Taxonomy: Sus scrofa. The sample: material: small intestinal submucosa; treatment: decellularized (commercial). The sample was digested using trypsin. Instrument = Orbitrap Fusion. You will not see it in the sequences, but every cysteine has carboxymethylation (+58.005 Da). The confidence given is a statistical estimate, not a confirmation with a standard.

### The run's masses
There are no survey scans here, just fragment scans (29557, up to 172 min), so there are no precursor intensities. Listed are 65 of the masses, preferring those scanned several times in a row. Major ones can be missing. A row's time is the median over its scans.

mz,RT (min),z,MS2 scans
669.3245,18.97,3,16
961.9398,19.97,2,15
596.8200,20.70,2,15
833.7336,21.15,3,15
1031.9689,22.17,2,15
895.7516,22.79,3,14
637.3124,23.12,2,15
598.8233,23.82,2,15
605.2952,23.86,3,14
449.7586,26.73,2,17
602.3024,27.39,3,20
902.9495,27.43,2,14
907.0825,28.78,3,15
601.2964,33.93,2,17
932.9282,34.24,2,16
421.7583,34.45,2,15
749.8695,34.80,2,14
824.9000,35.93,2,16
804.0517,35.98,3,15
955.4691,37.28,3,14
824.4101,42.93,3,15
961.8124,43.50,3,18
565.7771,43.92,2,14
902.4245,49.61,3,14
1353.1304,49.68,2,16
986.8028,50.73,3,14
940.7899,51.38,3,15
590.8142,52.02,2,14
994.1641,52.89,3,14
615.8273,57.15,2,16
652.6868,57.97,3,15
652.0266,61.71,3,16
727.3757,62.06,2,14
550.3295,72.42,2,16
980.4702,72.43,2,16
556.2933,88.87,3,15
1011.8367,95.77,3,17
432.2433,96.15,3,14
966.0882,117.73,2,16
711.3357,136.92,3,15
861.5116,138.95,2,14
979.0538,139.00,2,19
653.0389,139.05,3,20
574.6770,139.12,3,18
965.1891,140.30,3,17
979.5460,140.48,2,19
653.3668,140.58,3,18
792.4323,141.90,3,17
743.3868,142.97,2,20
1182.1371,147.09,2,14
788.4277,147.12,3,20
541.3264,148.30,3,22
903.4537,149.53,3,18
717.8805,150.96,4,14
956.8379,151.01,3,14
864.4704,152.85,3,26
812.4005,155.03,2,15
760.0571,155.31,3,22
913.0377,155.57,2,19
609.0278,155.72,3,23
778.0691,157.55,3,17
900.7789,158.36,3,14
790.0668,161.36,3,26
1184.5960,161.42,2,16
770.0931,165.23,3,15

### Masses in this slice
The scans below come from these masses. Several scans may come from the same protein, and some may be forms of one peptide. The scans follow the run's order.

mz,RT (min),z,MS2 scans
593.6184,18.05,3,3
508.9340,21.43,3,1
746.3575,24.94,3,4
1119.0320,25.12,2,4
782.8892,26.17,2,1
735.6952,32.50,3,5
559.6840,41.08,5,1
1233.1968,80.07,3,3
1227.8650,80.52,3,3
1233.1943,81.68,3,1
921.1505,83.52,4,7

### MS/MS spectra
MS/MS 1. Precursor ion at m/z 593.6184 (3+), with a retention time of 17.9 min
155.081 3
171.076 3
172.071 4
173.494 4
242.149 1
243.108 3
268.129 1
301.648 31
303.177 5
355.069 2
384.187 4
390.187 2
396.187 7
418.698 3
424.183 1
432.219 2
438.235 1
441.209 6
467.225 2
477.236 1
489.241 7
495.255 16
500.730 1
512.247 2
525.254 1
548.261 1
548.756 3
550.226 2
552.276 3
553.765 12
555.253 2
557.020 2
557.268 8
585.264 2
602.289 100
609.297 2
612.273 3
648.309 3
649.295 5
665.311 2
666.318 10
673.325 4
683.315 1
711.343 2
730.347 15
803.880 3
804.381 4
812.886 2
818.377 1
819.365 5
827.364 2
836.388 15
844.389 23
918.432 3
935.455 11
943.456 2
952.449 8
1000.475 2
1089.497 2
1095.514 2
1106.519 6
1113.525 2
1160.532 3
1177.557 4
Leading candidate: GPP[+15.9949]GAVGNP[+15.9949]GVNGAP[+15.9949]GEAGR (probable)
Protein: Collagen type I alpha 2 chain (COL1A2, A0A8W4FM91)
Peak identities: 303.177 (y3) | 432.219 (y4) | 489.241 (y5) | 602.289 (y6) | 301.648 (y6++) | 673.325 (y7) | 730.347 (y8) | 844.389 (y9) | 943.456 (y10) | 1000.475 (y11) | 1113.525 (y12) | 557.268 (y12++) | 812.886 (y18++) | 155.081 (b2) | 268.129 (b3) | 396.187 (b5) | 495.255 (b6) | 552.276 (b7) | 666.318 (b8) | 836.388 (b10) | 935.455 (b11) | 1106.519 (b13) | 1177.557 (b14) | 585.264 (y6-NH3) | 827.364 (y9-NH3) | 1095.514 (y12-H2O) | 548.261 (y12-H2O++) | 548.756 (y12-NH3++) | 803.880 (y18-H2O++) | 648.309 (b8-H2O) | 649.295 (b8-NH3) | 818.377 (b10-H2O) | 819.365 (b10-NH3) | 918.432 (b11-NH3) | 1089.497 (b13-NH3) | 1160.532 (b14-NH3) | 171.076 (internal-P[+15.9949]G) | 172.071 (internal-GN) | 243.108 (internal-NGA) | 384.187 (internal-VGNP[+15.9949]) | 438.235 (internal-PP[+15.9949]GAV) | 441.209 (internal-P[+15.9949]GVNG) | 512.247 (internal-P[+15.9949]GAVGN) | 804.381 (y18-H2O++ 13C)

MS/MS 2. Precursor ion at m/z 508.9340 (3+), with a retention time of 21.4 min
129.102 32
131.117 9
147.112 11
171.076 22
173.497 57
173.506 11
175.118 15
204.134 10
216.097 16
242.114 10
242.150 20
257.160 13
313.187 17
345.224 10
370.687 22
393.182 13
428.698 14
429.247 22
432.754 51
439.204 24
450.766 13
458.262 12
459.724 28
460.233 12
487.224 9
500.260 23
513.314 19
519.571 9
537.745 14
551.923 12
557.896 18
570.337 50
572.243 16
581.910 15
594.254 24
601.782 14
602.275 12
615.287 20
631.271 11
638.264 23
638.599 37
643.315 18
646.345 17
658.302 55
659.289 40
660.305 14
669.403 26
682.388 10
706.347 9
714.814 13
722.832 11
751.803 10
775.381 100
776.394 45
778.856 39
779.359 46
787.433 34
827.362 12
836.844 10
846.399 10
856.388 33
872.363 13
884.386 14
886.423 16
Leading candidate: DGRTGQP[+15.9949]GAVGPAGIR (likely)
Protein: Collagen type I alpha 2 chain (COL1A2, A0A8W4FM91), if the peptide is right
Peak identities: 175.118 (y1) | 345.224 (y3) | 513.314 (y5) | 257.160 (y5++) | 570.337 (y6) | 669.403 (y7) | 487.224 (b5) | 615.287 (b6) | 393.182 (b8++) | 856.388 (b9) | 428.698 (b9++)

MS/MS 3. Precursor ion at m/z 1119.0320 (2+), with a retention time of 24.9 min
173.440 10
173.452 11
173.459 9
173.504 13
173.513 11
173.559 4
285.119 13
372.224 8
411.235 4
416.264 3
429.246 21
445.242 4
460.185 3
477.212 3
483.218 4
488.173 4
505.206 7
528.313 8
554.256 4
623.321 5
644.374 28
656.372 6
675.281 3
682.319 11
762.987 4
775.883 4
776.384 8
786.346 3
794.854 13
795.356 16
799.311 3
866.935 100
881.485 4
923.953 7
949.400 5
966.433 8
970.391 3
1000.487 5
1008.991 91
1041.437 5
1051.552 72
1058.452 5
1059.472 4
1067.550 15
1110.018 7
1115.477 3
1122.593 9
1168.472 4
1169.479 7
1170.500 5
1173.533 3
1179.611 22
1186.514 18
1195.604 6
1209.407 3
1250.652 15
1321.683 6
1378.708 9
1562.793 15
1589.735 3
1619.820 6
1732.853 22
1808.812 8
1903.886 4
Leading candidate: GYP[+15.9949]GNP[+15.9949]GP[+15.9949]AGAAGAP[+15.9949]GPQGAVGPAGK (likely)
Protein: Collagen type I alpha 2 chain (COL1A2, A0A8W4FM91), if the peptide is right
Peak identities: 372.224 (y4) | 429.246 (y5) | 528.313 (y6) | 656.372 (y8) | 881.485 (y10) | 1051.552 (y12) | 1122.593 (y13) | 1179.611 (y14) | 1250.652 (y15) | 1321.683 (y16) | 1378.708 (y17) | 1562.793 (y19) | 1619.820 (y20) | 1732.853 (y21) | 866.935 (y21++) | 923.953 (y22++) | 1008.991 (y24++) | 505.206 (b5) | 1058.452 (b12) | 1115.477 (b13) | 1186.514 (b14) | 1808.812 (b21) | 1000.487 (y24-NH3++) | 488.173 (b5-NH3) | 970.391 (b11-NH3) | 1041.437 (b12-NH3) | 1169.479 (b14-NH3) | 477.212 (a5) | 1110.018 (precursor-H2O++) | 285.119 (internal-P[+15.9949]GN) | 483.218 (internal-P[+15.9949]GP[+15.9949]AGA)

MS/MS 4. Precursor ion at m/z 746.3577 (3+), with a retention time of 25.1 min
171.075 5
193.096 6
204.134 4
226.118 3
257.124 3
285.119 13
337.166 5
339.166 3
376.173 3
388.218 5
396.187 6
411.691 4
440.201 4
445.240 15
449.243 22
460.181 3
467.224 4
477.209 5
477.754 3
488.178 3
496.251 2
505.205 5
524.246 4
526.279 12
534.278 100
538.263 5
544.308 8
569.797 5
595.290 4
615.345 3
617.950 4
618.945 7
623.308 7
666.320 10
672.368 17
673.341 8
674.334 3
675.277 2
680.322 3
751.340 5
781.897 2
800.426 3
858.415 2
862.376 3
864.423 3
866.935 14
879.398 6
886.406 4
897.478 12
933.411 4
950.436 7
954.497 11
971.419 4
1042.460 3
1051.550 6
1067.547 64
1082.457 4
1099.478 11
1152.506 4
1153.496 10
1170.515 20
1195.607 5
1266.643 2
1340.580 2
Leading candidate: GYP[+15.9949]GNP[+15.9949]GPAGAAGAP[+15.9949]GPQGAVGP[+15.9949]AGK (likely)
Protein: Collagen type I alpha 2 chain (COL1A2, A0A8W4FM91), if the peptide is right
Peak identities: 204.134 (y2) | 388.218 (y4) | 445.240 (y5) | 544.308 (y6) | 615.345 (y7) | 672.368 (y8) | 800.426 (y9) | 897.478 (y10) | 449.243 (y10++) | 954.497 (y11) | 477.754 (y11++) | 1067.547 (y12) | 534.278 (y12++) | 569.797 (y13++) | 1195.607 (y14) | 1266.643 (y15) | 781.897 (y19++) | 866.935 (y21++) | 505.205 (b5) | 675.277 (b7) | 971.419 (b11) | 1042.460 (b12) | 1099.478 (b13) | 1170.515 (b14) | 1340.580 (b16) | 858.415 (y21-NH3++) | 488.178 (b5-NH3) | 1082.457 (b13-NH3) | 1152.506 (b14-H2O) | 1153.496 (b14-NH3) | 193.096 (a2) | 477.209 (a5) | 171.075 (internal-P[+15.9949]G) | 226.118 (internal-PQ) | 257.124 (internal-QGA) | 285.119 (internal-P[+15.9949]GN) | 339.166 (internal-P[+15.9949]GPA) | 396.187 (internal-P[+15.9949]GPQ) | 467.224 (internal-P[+15.9949]GPAGA) | 524.246 (internal-P[+15.9949]GPQGA)

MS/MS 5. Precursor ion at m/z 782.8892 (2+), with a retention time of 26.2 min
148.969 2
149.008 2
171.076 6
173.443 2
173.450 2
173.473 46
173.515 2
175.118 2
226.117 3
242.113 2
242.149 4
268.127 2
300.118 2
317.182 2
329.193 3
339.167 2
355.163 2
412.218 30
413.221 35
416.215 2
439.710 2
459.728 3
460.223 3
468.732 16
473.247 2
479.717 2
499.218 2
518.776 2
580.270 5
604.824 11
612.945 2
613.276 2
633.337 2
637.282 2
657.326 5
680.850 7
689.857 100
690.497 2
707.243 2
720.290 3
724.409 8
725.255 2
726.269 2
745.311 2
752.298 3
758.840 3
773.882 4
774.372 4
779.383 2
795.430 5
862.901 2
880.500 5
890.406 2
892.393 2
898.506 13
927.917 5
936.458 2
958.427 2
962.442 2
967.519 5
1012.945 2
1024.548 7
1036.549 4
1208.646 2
Leading candidate: GEP[+15.9949]GP[+15.9949]AGSVGPAGAVGPR (likely)
Protein: Collagen type I alpha 2 chain (COL1A2, A0A8W4FM91), if the peptide is right
Peak identities: 175.118 (y1) | 329.193 (y3) | 724.409 (y8) | 880.500 (y10) | 967.519 (y11) | 1024.548 (y12) | 1208.646 (y14) | 604.824 (y14++) | 633.337 (y15++) | 689.857 (y16++) | 300.118 (b3) | 680.850 (y16-H2O++) | 773.882 (precursor-H2O++) | 774.372 (precursor-NH3++) | 226.117 (internal-GPA) | 242.113 (internal-GP[+15.9949]A) | 355.163 (internal-P[+15.9949]GP[+15.9949]A) | 499.218 (internal-P[+15.9949]GP[+15.9949]AGS)

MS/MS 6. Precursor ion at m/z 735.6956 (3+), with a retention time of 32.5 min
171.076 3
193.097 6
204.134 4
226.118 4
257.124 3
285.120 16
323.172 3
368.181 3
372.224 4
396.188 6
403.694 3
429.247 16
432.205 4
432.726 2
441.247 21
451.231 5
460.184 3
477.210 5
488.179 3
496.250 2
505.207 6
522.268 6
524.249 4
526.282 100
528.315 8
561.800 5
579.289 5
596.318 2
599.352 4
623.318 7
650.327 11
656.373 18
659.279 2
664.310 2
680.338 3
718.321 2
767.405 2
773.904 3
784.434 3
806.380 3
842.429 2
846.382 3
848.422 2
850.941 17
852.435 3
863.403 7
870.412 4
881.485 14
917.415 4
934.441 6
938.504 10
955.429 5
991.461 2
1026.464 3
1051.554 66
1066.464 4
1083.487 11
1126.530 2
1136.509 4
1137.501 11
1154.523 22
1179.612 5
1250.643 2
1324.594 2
Leading candidate: GYP[+15.9949]GNPGPAGAAGAP[+15.9949]GPQGAVGPAGK (likely)
Protein: Collagen type I alpha 2 chain (COL1A2, A0A8W4FM91), if the peptide is right
Peak identities: 204.134 (y2) | 372.224 (y4) | 429.247 (y5) | 528.315 (y6) | 599.352 (y7) | 656.373 (y8) | 784.434 (y9) | 881.485 (y10) | 441.247 (y10++) | 938.504 (y11) | 1051.554 (y12) | 526.282 (y12++) | 561.800 (y13++) | 1179.612 (y14) | 1250.643 (y15) | 773.904 (y19++) | 850.941 (y21++) | 505.207 (b5) | 659.279 (b7) | 955.429 (b11) | 1026.464 (b12) | 1083.487 (b13) | 1154.523 (b14) | 1324.594 (b16) | 767.405 (y9-NH3) | 842.429 (y21-NH3++) | 488.179 (b5-NH3) | 1066.464 (b13-NH3) | 1136.509 (b14-H2O) | 1137.501 (b14-NH3) | 193.097 (a2) | 477.210 (a5) | 1126.530 (a14) | 171.076 (internal-P[+15.9949]G) | 226.118 (internal-PQ) | 257.124 (internal-QGA) | 285.120 (internal-P[+15.9949]GN) | 323.172 (internal-PGPA) | 396.188 (internal-P[+15.9949]GPQ) | 451.231 (internal-PGPAGA) | 524.249 (internal-P[+15.9949]GPQGA)

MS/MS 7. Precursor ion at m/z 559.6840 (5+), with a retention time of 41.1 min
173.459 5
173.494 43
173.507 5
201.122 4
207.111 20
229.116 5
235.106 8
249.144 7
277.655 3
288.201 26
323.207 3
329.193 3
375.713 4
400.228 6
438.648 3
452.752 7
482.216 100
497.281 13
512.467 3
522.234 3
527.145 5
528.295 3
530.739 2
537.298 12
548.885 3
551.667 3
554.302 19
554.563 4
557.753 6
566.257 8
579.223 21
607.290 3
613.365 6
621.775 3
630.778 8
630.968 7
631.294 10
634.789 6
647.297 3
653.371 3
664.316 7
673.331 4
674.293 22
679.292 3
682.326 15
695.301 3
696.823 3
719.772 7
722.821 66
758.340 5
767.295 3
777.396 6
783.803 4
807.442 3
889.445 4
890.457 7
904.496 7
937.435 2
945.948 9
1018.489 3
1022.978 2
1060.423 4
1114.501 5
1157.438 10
Leading candidate: GHNGLQGLP[+15.9949]GLAGHHGDQGAPGPVGPAGPR (unlikely)
Protein: Collagen type I alpha 2 chain (COL1A2, A0A8W4FM91), if the peptide is right
Peak identities: 329.193 (y3) | 400.228 (y4) | 497.281 (y5) | 249.144 (y5++) | 554.302 (y6) | 277.655 (y6++) | 653.371 (y7) | 375.713 (y8++) | 807.442 (y9) | 904.496 (y10) | 452.752 (y10++) | 673.331 (y22+++) | 607.290 (b6) | 664.316 (b7) | 777.396 (b8) | 945.948 (b20++) | 630.968 (b20+++) | 1022.978 (b22++) | 682.326 (b22+++) | 937.435 (b20-NH3++)

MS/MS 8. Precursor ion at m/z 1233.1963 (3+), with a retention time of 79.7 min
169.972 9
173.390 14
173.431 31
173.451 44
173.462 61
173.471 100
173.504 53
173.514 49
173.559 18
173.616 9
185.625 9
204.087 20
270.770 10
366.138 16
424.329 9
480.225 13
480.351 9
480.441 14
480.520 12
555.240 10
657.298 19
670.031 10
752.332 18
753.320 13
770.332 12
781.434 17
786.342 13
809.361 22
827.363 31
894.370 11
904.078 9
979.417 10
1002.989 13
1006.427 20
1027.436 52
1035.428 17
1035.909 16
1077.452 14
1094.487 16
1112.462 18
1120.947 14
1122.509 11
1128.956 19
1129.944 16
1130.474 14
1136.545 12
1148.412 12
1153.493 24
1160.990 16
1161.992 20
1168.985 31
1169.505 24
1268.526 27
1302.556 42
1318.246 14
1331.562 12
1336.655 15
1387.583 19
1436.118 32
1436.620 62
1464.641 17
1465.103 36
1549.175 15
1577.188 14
Leading candidate: GSQGSQGPAGPP[+15.9949]GP[+15.9949]P[+15.9949]GPP[+15.9949]GP[+15.9949]PGPSGGGYDFGYEGDFYR (unlikely) or GSQGSQGPAGPP[+15.9949]GPP[+15.9949]GP[+15.9949]P[+15.9949]GP[+15.9949]PGPSGGGYDFGYEGDFYR (unlikely) or GSQGSQGPAGPP[+15.9949]GP[+15.9949]PGP[+15.9949]P[+15.9949]GPP[+15.9949]GPSGGGYDFGYEGDFYR (unlikely)
Too few site-determining ions to place the modification firmly.
Protein: Collagen type I alpha 2 chain (COL1A2, A0A8W4FM91), if the peptide is right
Peak identities (best match): 657.298 (y5) | 786.342 (y6) | 1006.427 (y8) | 1153.493 (y9) | 1268.526 (y10) | 1027.436 (y19++) | 1112.462 (y21++) | 1160.990 (y22++) | 1302.556 (y25++) | 1387.583 (y27++) | 1436.118 (y28++) | 1464.641 (y29++) | 1577.188 (y32++) | 770.332 (b9) | 827.363 (b10) | 1094.487 (b13) | 752.332 (b9-H2O) | 753.320 (b9-NH3) | 809.361 (b10-H2O) | 1077.452 (b13-NH3) | 1436.620 (y28++ 13C)

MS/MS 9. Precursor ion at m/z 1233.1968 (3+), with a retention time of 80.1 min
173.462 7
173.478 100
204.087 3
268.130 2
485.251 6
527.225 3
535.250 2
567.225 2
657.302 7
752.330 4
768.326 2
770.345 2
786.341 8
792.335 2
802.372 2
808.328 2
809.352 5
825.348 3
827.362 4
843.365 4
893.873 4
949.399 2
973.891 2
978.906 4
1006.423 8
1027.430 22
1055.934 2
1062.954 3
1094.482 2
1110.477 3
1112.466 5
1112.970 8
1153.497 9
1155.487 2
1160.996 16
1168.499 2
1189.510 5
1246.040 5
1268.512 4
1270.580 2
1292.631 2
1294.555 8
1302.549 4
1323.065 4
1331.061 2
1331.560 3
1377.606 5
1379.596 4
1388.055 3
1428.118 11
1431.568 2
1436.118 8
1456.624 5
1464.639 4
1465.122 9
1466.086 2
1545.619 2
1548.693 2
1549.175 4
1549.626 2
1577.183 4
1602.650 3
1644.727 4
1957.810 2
Leading candidate: GSQGSQGPAGPP[+15.9949]GP[+15.9949]P[+15.9949]GPP[+15.9949]GPP[+15.9949]GPSGGGYDFGYEGDFYR (possible) or GSQGSQGPAGP[+15.9949]P[+15.9949]GPP[+15.9949]GPP[+15.9949]GPP[+15.9949]GPSGGGYDFGYEGDFYR (unlikely)
Too few site-determining ions to place the modification firmly.
Protein: Collagen type I alpha 2 chain (COL1A2, A0A8W4FM91), if the peptide is right
Peak identities (best match): 485.251 (y3) | 657.302 (y5) | 786.341 (y6) | 949.399 (y7) | 1006.423 (y8) | 1153.497 (y9) | 1268.512 (y10) | 1431.568 (y11) | 1545.619 (y13) | 1602.650 (y14) | 893.873 (y16++) | 978.906 (y18++) | 1027.430 (y19++) | 1055.934 (y20++) | 1112.466 (y21++) | 1160.996 (y22++) | 1189.510 (y23++) | 1246.040 (y24++) | 1302.549 (y25++) | 1331.061 (y26++) | 1436.118 (y28++) | 1464.639 (y29++) | 1548.693 (y31++) | 1577.183 (y32++) | 770.345 (b9) | 827.362 (b10) | 1094.482 (b13) | 1377.606 (b16) | 1644.727 (b19) | 768.326 (y6-H2O) | 527.225 (b6-H2O) | 752.330 (b9-H2O) | 809.352 (b10-H2O) | 1456.624 (b17-H2O) | 268.130 (internal-GPP[+15.9949]) | 535.250 (internal-P[+15.9949]GPP[+15.9949]GP) | 1112.970 (y21++ 13C) | 1331.560 (y26++ 13C)

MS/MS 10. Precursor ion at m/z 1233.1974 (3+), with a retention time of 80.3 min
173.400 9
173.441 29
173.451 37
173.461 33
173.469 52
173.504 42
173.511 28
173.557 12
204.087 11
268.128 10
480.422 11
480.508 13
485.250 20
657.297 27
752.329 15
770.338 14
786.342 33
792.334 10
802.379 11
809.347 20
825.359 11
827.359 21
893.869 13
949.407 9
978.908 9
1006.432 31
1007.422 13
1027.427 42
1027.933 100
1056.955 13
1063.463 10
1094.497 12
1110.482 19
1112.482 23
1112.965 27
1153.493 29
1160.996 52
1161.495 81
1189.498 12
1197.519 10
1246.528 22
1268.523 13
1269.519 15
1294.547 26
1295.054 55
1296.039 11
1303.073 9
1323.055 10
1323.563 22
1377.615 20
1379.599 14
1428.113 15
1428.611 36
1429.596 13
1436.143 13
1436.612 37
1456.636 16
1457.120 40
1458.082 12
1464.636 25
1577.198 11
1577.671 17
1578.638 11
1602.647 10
Leading candidate: GSQGSQGPAGP[+15.9949]P[+15.9949]GP[+15.9949]PGPP[+15.9949]GPP[+15.9949]GPSGGGYDFGYEGDFYR (possible) or GSQGSQGPAGPP[+15.9949]GP[+15.9949]P[+15.9949]GPP[+15.9949]GPP[+15.9949]GPSGGGYDFGYEGDFYR (unlikely)
Too few site-determining ions to place the modification firmly.
Protein: Collagen type I alpha 2 chain (COL1A2, A0A8W4FM91), if the peptide is right
Peak identities (best match): 485.250 (y3) | 657.297 (y5) | 786.342 (y6) | 949.407 (y7) | 1006.432 (y8) | 1153.493 (y9) | 1268.523 (y10) | 1602.647 (y14) | 893.869 (y16++) | 978.908 (y18++) | 1027.427 (y19++) | 1112.482 (y21++) | 1160.996 (y22++) | 1189.498 (y23++) | 1294.547 (y25++) | 1323.055 (y26++) | 1379.599 (y27++) | 1464.636 (y29++) | 1577.198 (y32++) | 770.338 (b9) | 827.359 (b10) | 1110.482 (b13) | 1377.615 (b16) | 752.329 (b9-H2O) | 809.347 (b10-H2O) | 1456.636 (b17-H2O) | 268.128 (internal-GP[+15.9949]P) | 1027.933 (y19++ 13C) | 1161.495 (y22++ 13C) | 1269.519 (y10 13C) | 1295.054 (y25++ 13C) | 1323.563 (y26++ 13C)

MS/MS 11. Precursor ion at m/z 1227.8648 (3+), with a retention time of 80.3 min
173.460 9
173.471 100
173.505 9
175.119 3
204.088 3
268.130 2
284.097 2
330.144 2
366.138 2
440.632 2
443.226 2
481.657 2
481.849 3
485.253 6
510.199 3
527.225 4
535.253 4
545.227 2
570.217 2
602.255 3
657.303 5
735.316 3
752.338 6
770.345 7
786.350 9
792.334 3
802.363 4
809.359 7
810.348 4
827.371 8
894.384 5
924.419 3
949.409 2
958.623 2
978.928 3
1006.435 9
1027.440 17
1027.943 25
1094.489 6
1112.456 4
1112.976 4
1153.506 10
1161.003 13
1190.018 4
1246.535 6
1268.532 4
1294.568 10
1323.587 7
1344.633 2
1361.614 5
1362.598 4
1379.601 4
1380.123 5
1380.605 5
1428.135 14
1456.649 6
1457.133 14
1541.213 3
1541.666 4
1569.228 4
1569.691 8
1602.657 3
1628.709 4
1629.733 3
Leading candidate: GSQGSQGPAGPP[+15.9949]GP[+15.9949]PGPP[+15.9949]GPP[+15.9949]GPSGGGYDFGYEGDFYR (possible) or GSQGSQGPAGPP[+15.9949]GPP[+15.9949]GPP[+15.9949]GP[+15.9949]PGPSGGGYDFGYEGDFYR (unlikely)
Too few site-determining ions to place the modification firmly.
Protein: Collagen type I alpha 2 chain (COL1A2, A0A8W4FM91), if the peptide is right
Peak identities (best match): 175.119 (y1) | 485.253 (y3) | 657.303 (y5) | 786.350 (y6) | 949.409 (y7) | 1006.435 (y8) | 1153.506 (y9) | 1268.532 (y10) | 1602.657 (y14) | 978.928 (y18++) | 1027.440 (y19++) | 1112.456 (y21++) | 1161.003 (y22++) | 1294.568 (y25++) | 1379.601 (y27++) | 1428.135 (y28++) | 1456.649 (y29++) | 330.144 (b4) | 545.227 (b6) | 602.255 (b7) | 770.345 (b9) | 827.371 (b10) | 924.419 (b11) | 1094.489 (b13) | 1361.614 (b16) | 527.225 (b6-H2O) | 752.338 (b9-H2O) | 809.359 (b10-H2O) | 810.348 (b10-NH3) | 268.130 (internal-GPP[+15.9949]) | 535.253 (internal-PP[+15.9949]GP[+15.9949]PG) | 1027.943 (y19++ 13C)

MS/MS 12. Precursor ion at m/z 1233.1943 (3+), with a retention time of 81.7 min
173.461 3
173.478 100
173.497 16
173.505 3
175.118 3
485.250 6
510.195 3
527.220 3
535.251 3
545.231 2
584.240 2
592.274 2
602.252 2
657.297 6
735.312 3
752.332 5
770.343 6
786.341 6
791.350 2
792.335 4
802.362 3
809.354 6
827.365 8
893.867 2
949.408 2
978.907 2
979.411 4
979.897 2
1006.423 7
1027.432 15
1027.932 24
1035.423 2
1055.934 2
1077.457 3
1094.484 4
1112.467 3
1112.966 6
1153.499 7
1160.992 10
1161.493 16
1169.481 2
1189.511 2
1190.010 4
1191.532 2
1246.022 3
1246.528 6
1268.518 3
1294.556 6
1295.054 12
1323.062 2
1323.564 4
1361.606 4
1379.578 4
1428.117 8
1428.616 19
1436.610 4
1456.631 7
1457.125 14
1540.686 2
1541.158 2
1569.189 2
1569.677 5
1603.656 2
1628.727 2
Leading candidate: GSQGSQGPAGP[+15.9949]P[+15.9949]GPP[+15.9949]GPP[+15.9949]GPP[+15.9949]GPSGGGYDFGYEGDFYR (unlikely) or GSQGSQGPAGPP[+15.9949]GP[+15.9949]P[+15.9949]GPP[+15.9949]GPP[+15.9949]GPSGGGYDFGYEGDFYR (unlikely) or GSQGSQGPAGPP[+15.9949]GPP[+15.9949]GP[+15.9949]P[+15.9949]GPP[+15.9949]GPSGGGYDFGYEGDFYR (unlikely)
Too few site-determining ions to place the modification firmly.
Protein: Collagen type I alpha 2 chain (COL1A2, A0A8W4FM91), if the peptide is right
Peak identities (best match): 175.118 (y1) | 485.250 (y3) | 657.297 (y5) | 786.341 (y6) | 949.408 (y7) | 1006.423 (y8) | 1153.499 (y9) | 1268.518 (y10) | 893.867 (y16++) | 978.907 (y18++) | 1027.432 (y19++) | 1055.934 (y20++) | 1112.467 (y21++) | 1160.992 (y22++) | 1189.511 (y23++) | 1246.022 (y24++) | 1294.556 (y25++) | 1323.062 (y26++) | 1379.578 (y27++) | 545.231 (b6) | 602.252 (b7) | 770.343 (b9) | 827.365 (b10) | 527.220 (b6-H2O) | 584.240 (b7-H2O) | 752.332 (b9-H2O) | 809.354 (b10-H2O) | 1456.631 (b17-H2O) | 1569.677 (b18-H2O) | 535.251 (internal-P[+15.9949]GPP[+15.9949]GP) | 979.411 (y18++ 13C) | 1027.932 (y19++ 13C) | 1112.966 (y21++ 13C) | 1161.493 (y22++ 13C) | 1190.010 (y23++ 13C) | 1246.528 (y24++ 13C) | 1295.054 (y25++ 13C) | 1323.564 (y26++ 13C)

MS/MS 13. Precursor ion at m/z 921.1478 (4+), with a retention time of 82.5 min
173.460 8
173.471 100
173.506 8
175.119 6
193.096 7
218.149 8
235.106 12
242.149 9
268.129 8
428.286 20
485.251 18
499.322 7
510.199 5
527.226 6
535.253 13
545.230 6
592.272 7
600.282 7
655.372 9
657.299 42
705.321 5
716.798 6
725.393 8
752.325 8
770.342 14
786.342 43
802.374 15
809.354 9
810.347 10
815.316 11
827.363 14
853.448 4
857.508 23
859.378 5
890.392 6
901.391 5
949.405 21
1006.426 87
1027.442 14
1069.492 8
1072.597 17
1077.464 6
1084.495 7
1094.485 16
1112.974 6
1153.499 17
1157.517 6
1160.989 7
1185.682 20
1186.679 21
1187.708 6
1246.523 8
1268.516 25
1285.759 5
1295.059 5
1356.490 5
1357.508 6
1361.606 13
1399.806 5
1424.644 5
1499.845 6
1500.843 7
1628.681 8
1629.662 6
Leading candidate: GSQGSQGPAGPP[+15.9949]GPP[+15.9949]GPP[+15.9949]GP[+15.9949]PGPSGGGYDFGYEGDFYR (unlikely) or GSQGSQGPAGP[+15.9949]PGPP[+15.9949]GPP[+15.9949]GPP[+15.9949]GPSGGGYDFGYEGDFYR (unlikely)
Too few site-determining ions to place the modification firmly.
Protein: Collagen type I alpha 2 chain (COL1A2, A0A8W4FM91), if the peptide is right
Peak identities (best match): 175.119 (y1) | 485.251 (y3) | 600.282 (y4) | 657.299 (y5) | 786.342 (y6) | 949.405 (y7) | 1006.426 (y8) | 1153.499 (y9) | 1268.516 (y10) | 1160.989 (y22++) | 545.230 (b6) | 770.342 (b9) | 827.363 (b10) | 1094.485 (b13) | 1361.606 (b16) | 527.226 (b6-H2O) | 752.325 (b9-H2O) | 809.354 (b10-H2O) | 1077.464 (b13-NH3) | 268.129 (internal-GPP[+15.9949]) | 535.253 (internal-PP[+15.9949]GPP[+15.9949]G)

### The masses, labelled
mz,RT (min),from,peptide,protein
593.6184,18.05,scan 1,GPP[+15.9949]GAVGNP[+15.9949]GVNGAP[+15.9949]GEAGR,COL1A2
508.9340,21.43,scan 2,DGRTGQP[+15.9949]GAVGPAGIR (uncertain),"COL1A2, if the peptide is right"
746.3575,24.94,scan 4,GYP[+15.9949]GNP[+15.9949]GPAGAAGAP[+15.9949]GPQGAVGP[+15.9949]AGK (uncertain),"COL1A2, if the peptide is right"
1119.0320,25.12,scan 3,GYP[+15.9949]GNP[+15.9949]GP[+15.9949]AGAAGAP[+15.9949]GPQGAVGPAGK (uncertain),"COL1A2, if the peptide is right"
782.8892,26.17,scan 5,GEP[+15.9949]GP[+15.9949]AGSVGPAGAVGPR (uncertain),"COL1A2, if the peptide is right"
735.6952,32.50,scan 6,GYP[+15.9949]GNPGPAGAAGAP[+15.9949]GPQGAVGPAGK (uncertain),"COL1A2, if the peptide is right"
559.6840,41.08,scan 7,GHNGLQGLP[+15.9949]GLAGHHGDQGAPGPVGPAGPR (only a guess),"COL1A2, if the peptide is right"
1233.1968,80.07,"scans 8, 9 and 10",GSQGSQGPAGP[+15.9949]P[+15.9949]GP[+15.9949]PGPP[+15.9949]GPP[+15.9949]GPSGGGYDFGYEGDFYR (uncertain),"COL1A2, if the peptide is right"
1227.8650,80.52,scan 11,GSQGSQGPAGPP[+15.9949]GP[+15.9949]PGPP[+15.9949]GPP[+15.9949]GPSGGGYDFGYEGDFYR (only a guess),"COL1A2, if the peptide is right"
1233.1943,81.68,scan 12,GSQGSQGPAGP[+15.9949]P[+15.9949]GPP[+15.9949]GPP[+15.9949]GPP[+15.9949]GPSGGGYDFGYEGDFYR (only a guess),"COL1A2, if the peptide is right"
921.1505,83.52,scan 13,GSQGSQGPAGPP[+15.9949]GPP[+15.9949]GPP[+15.9949]GP[+15.9949]PGPSGGGYDFGYEGDFYR (only a guess),"COL1A2, if the peptide is right"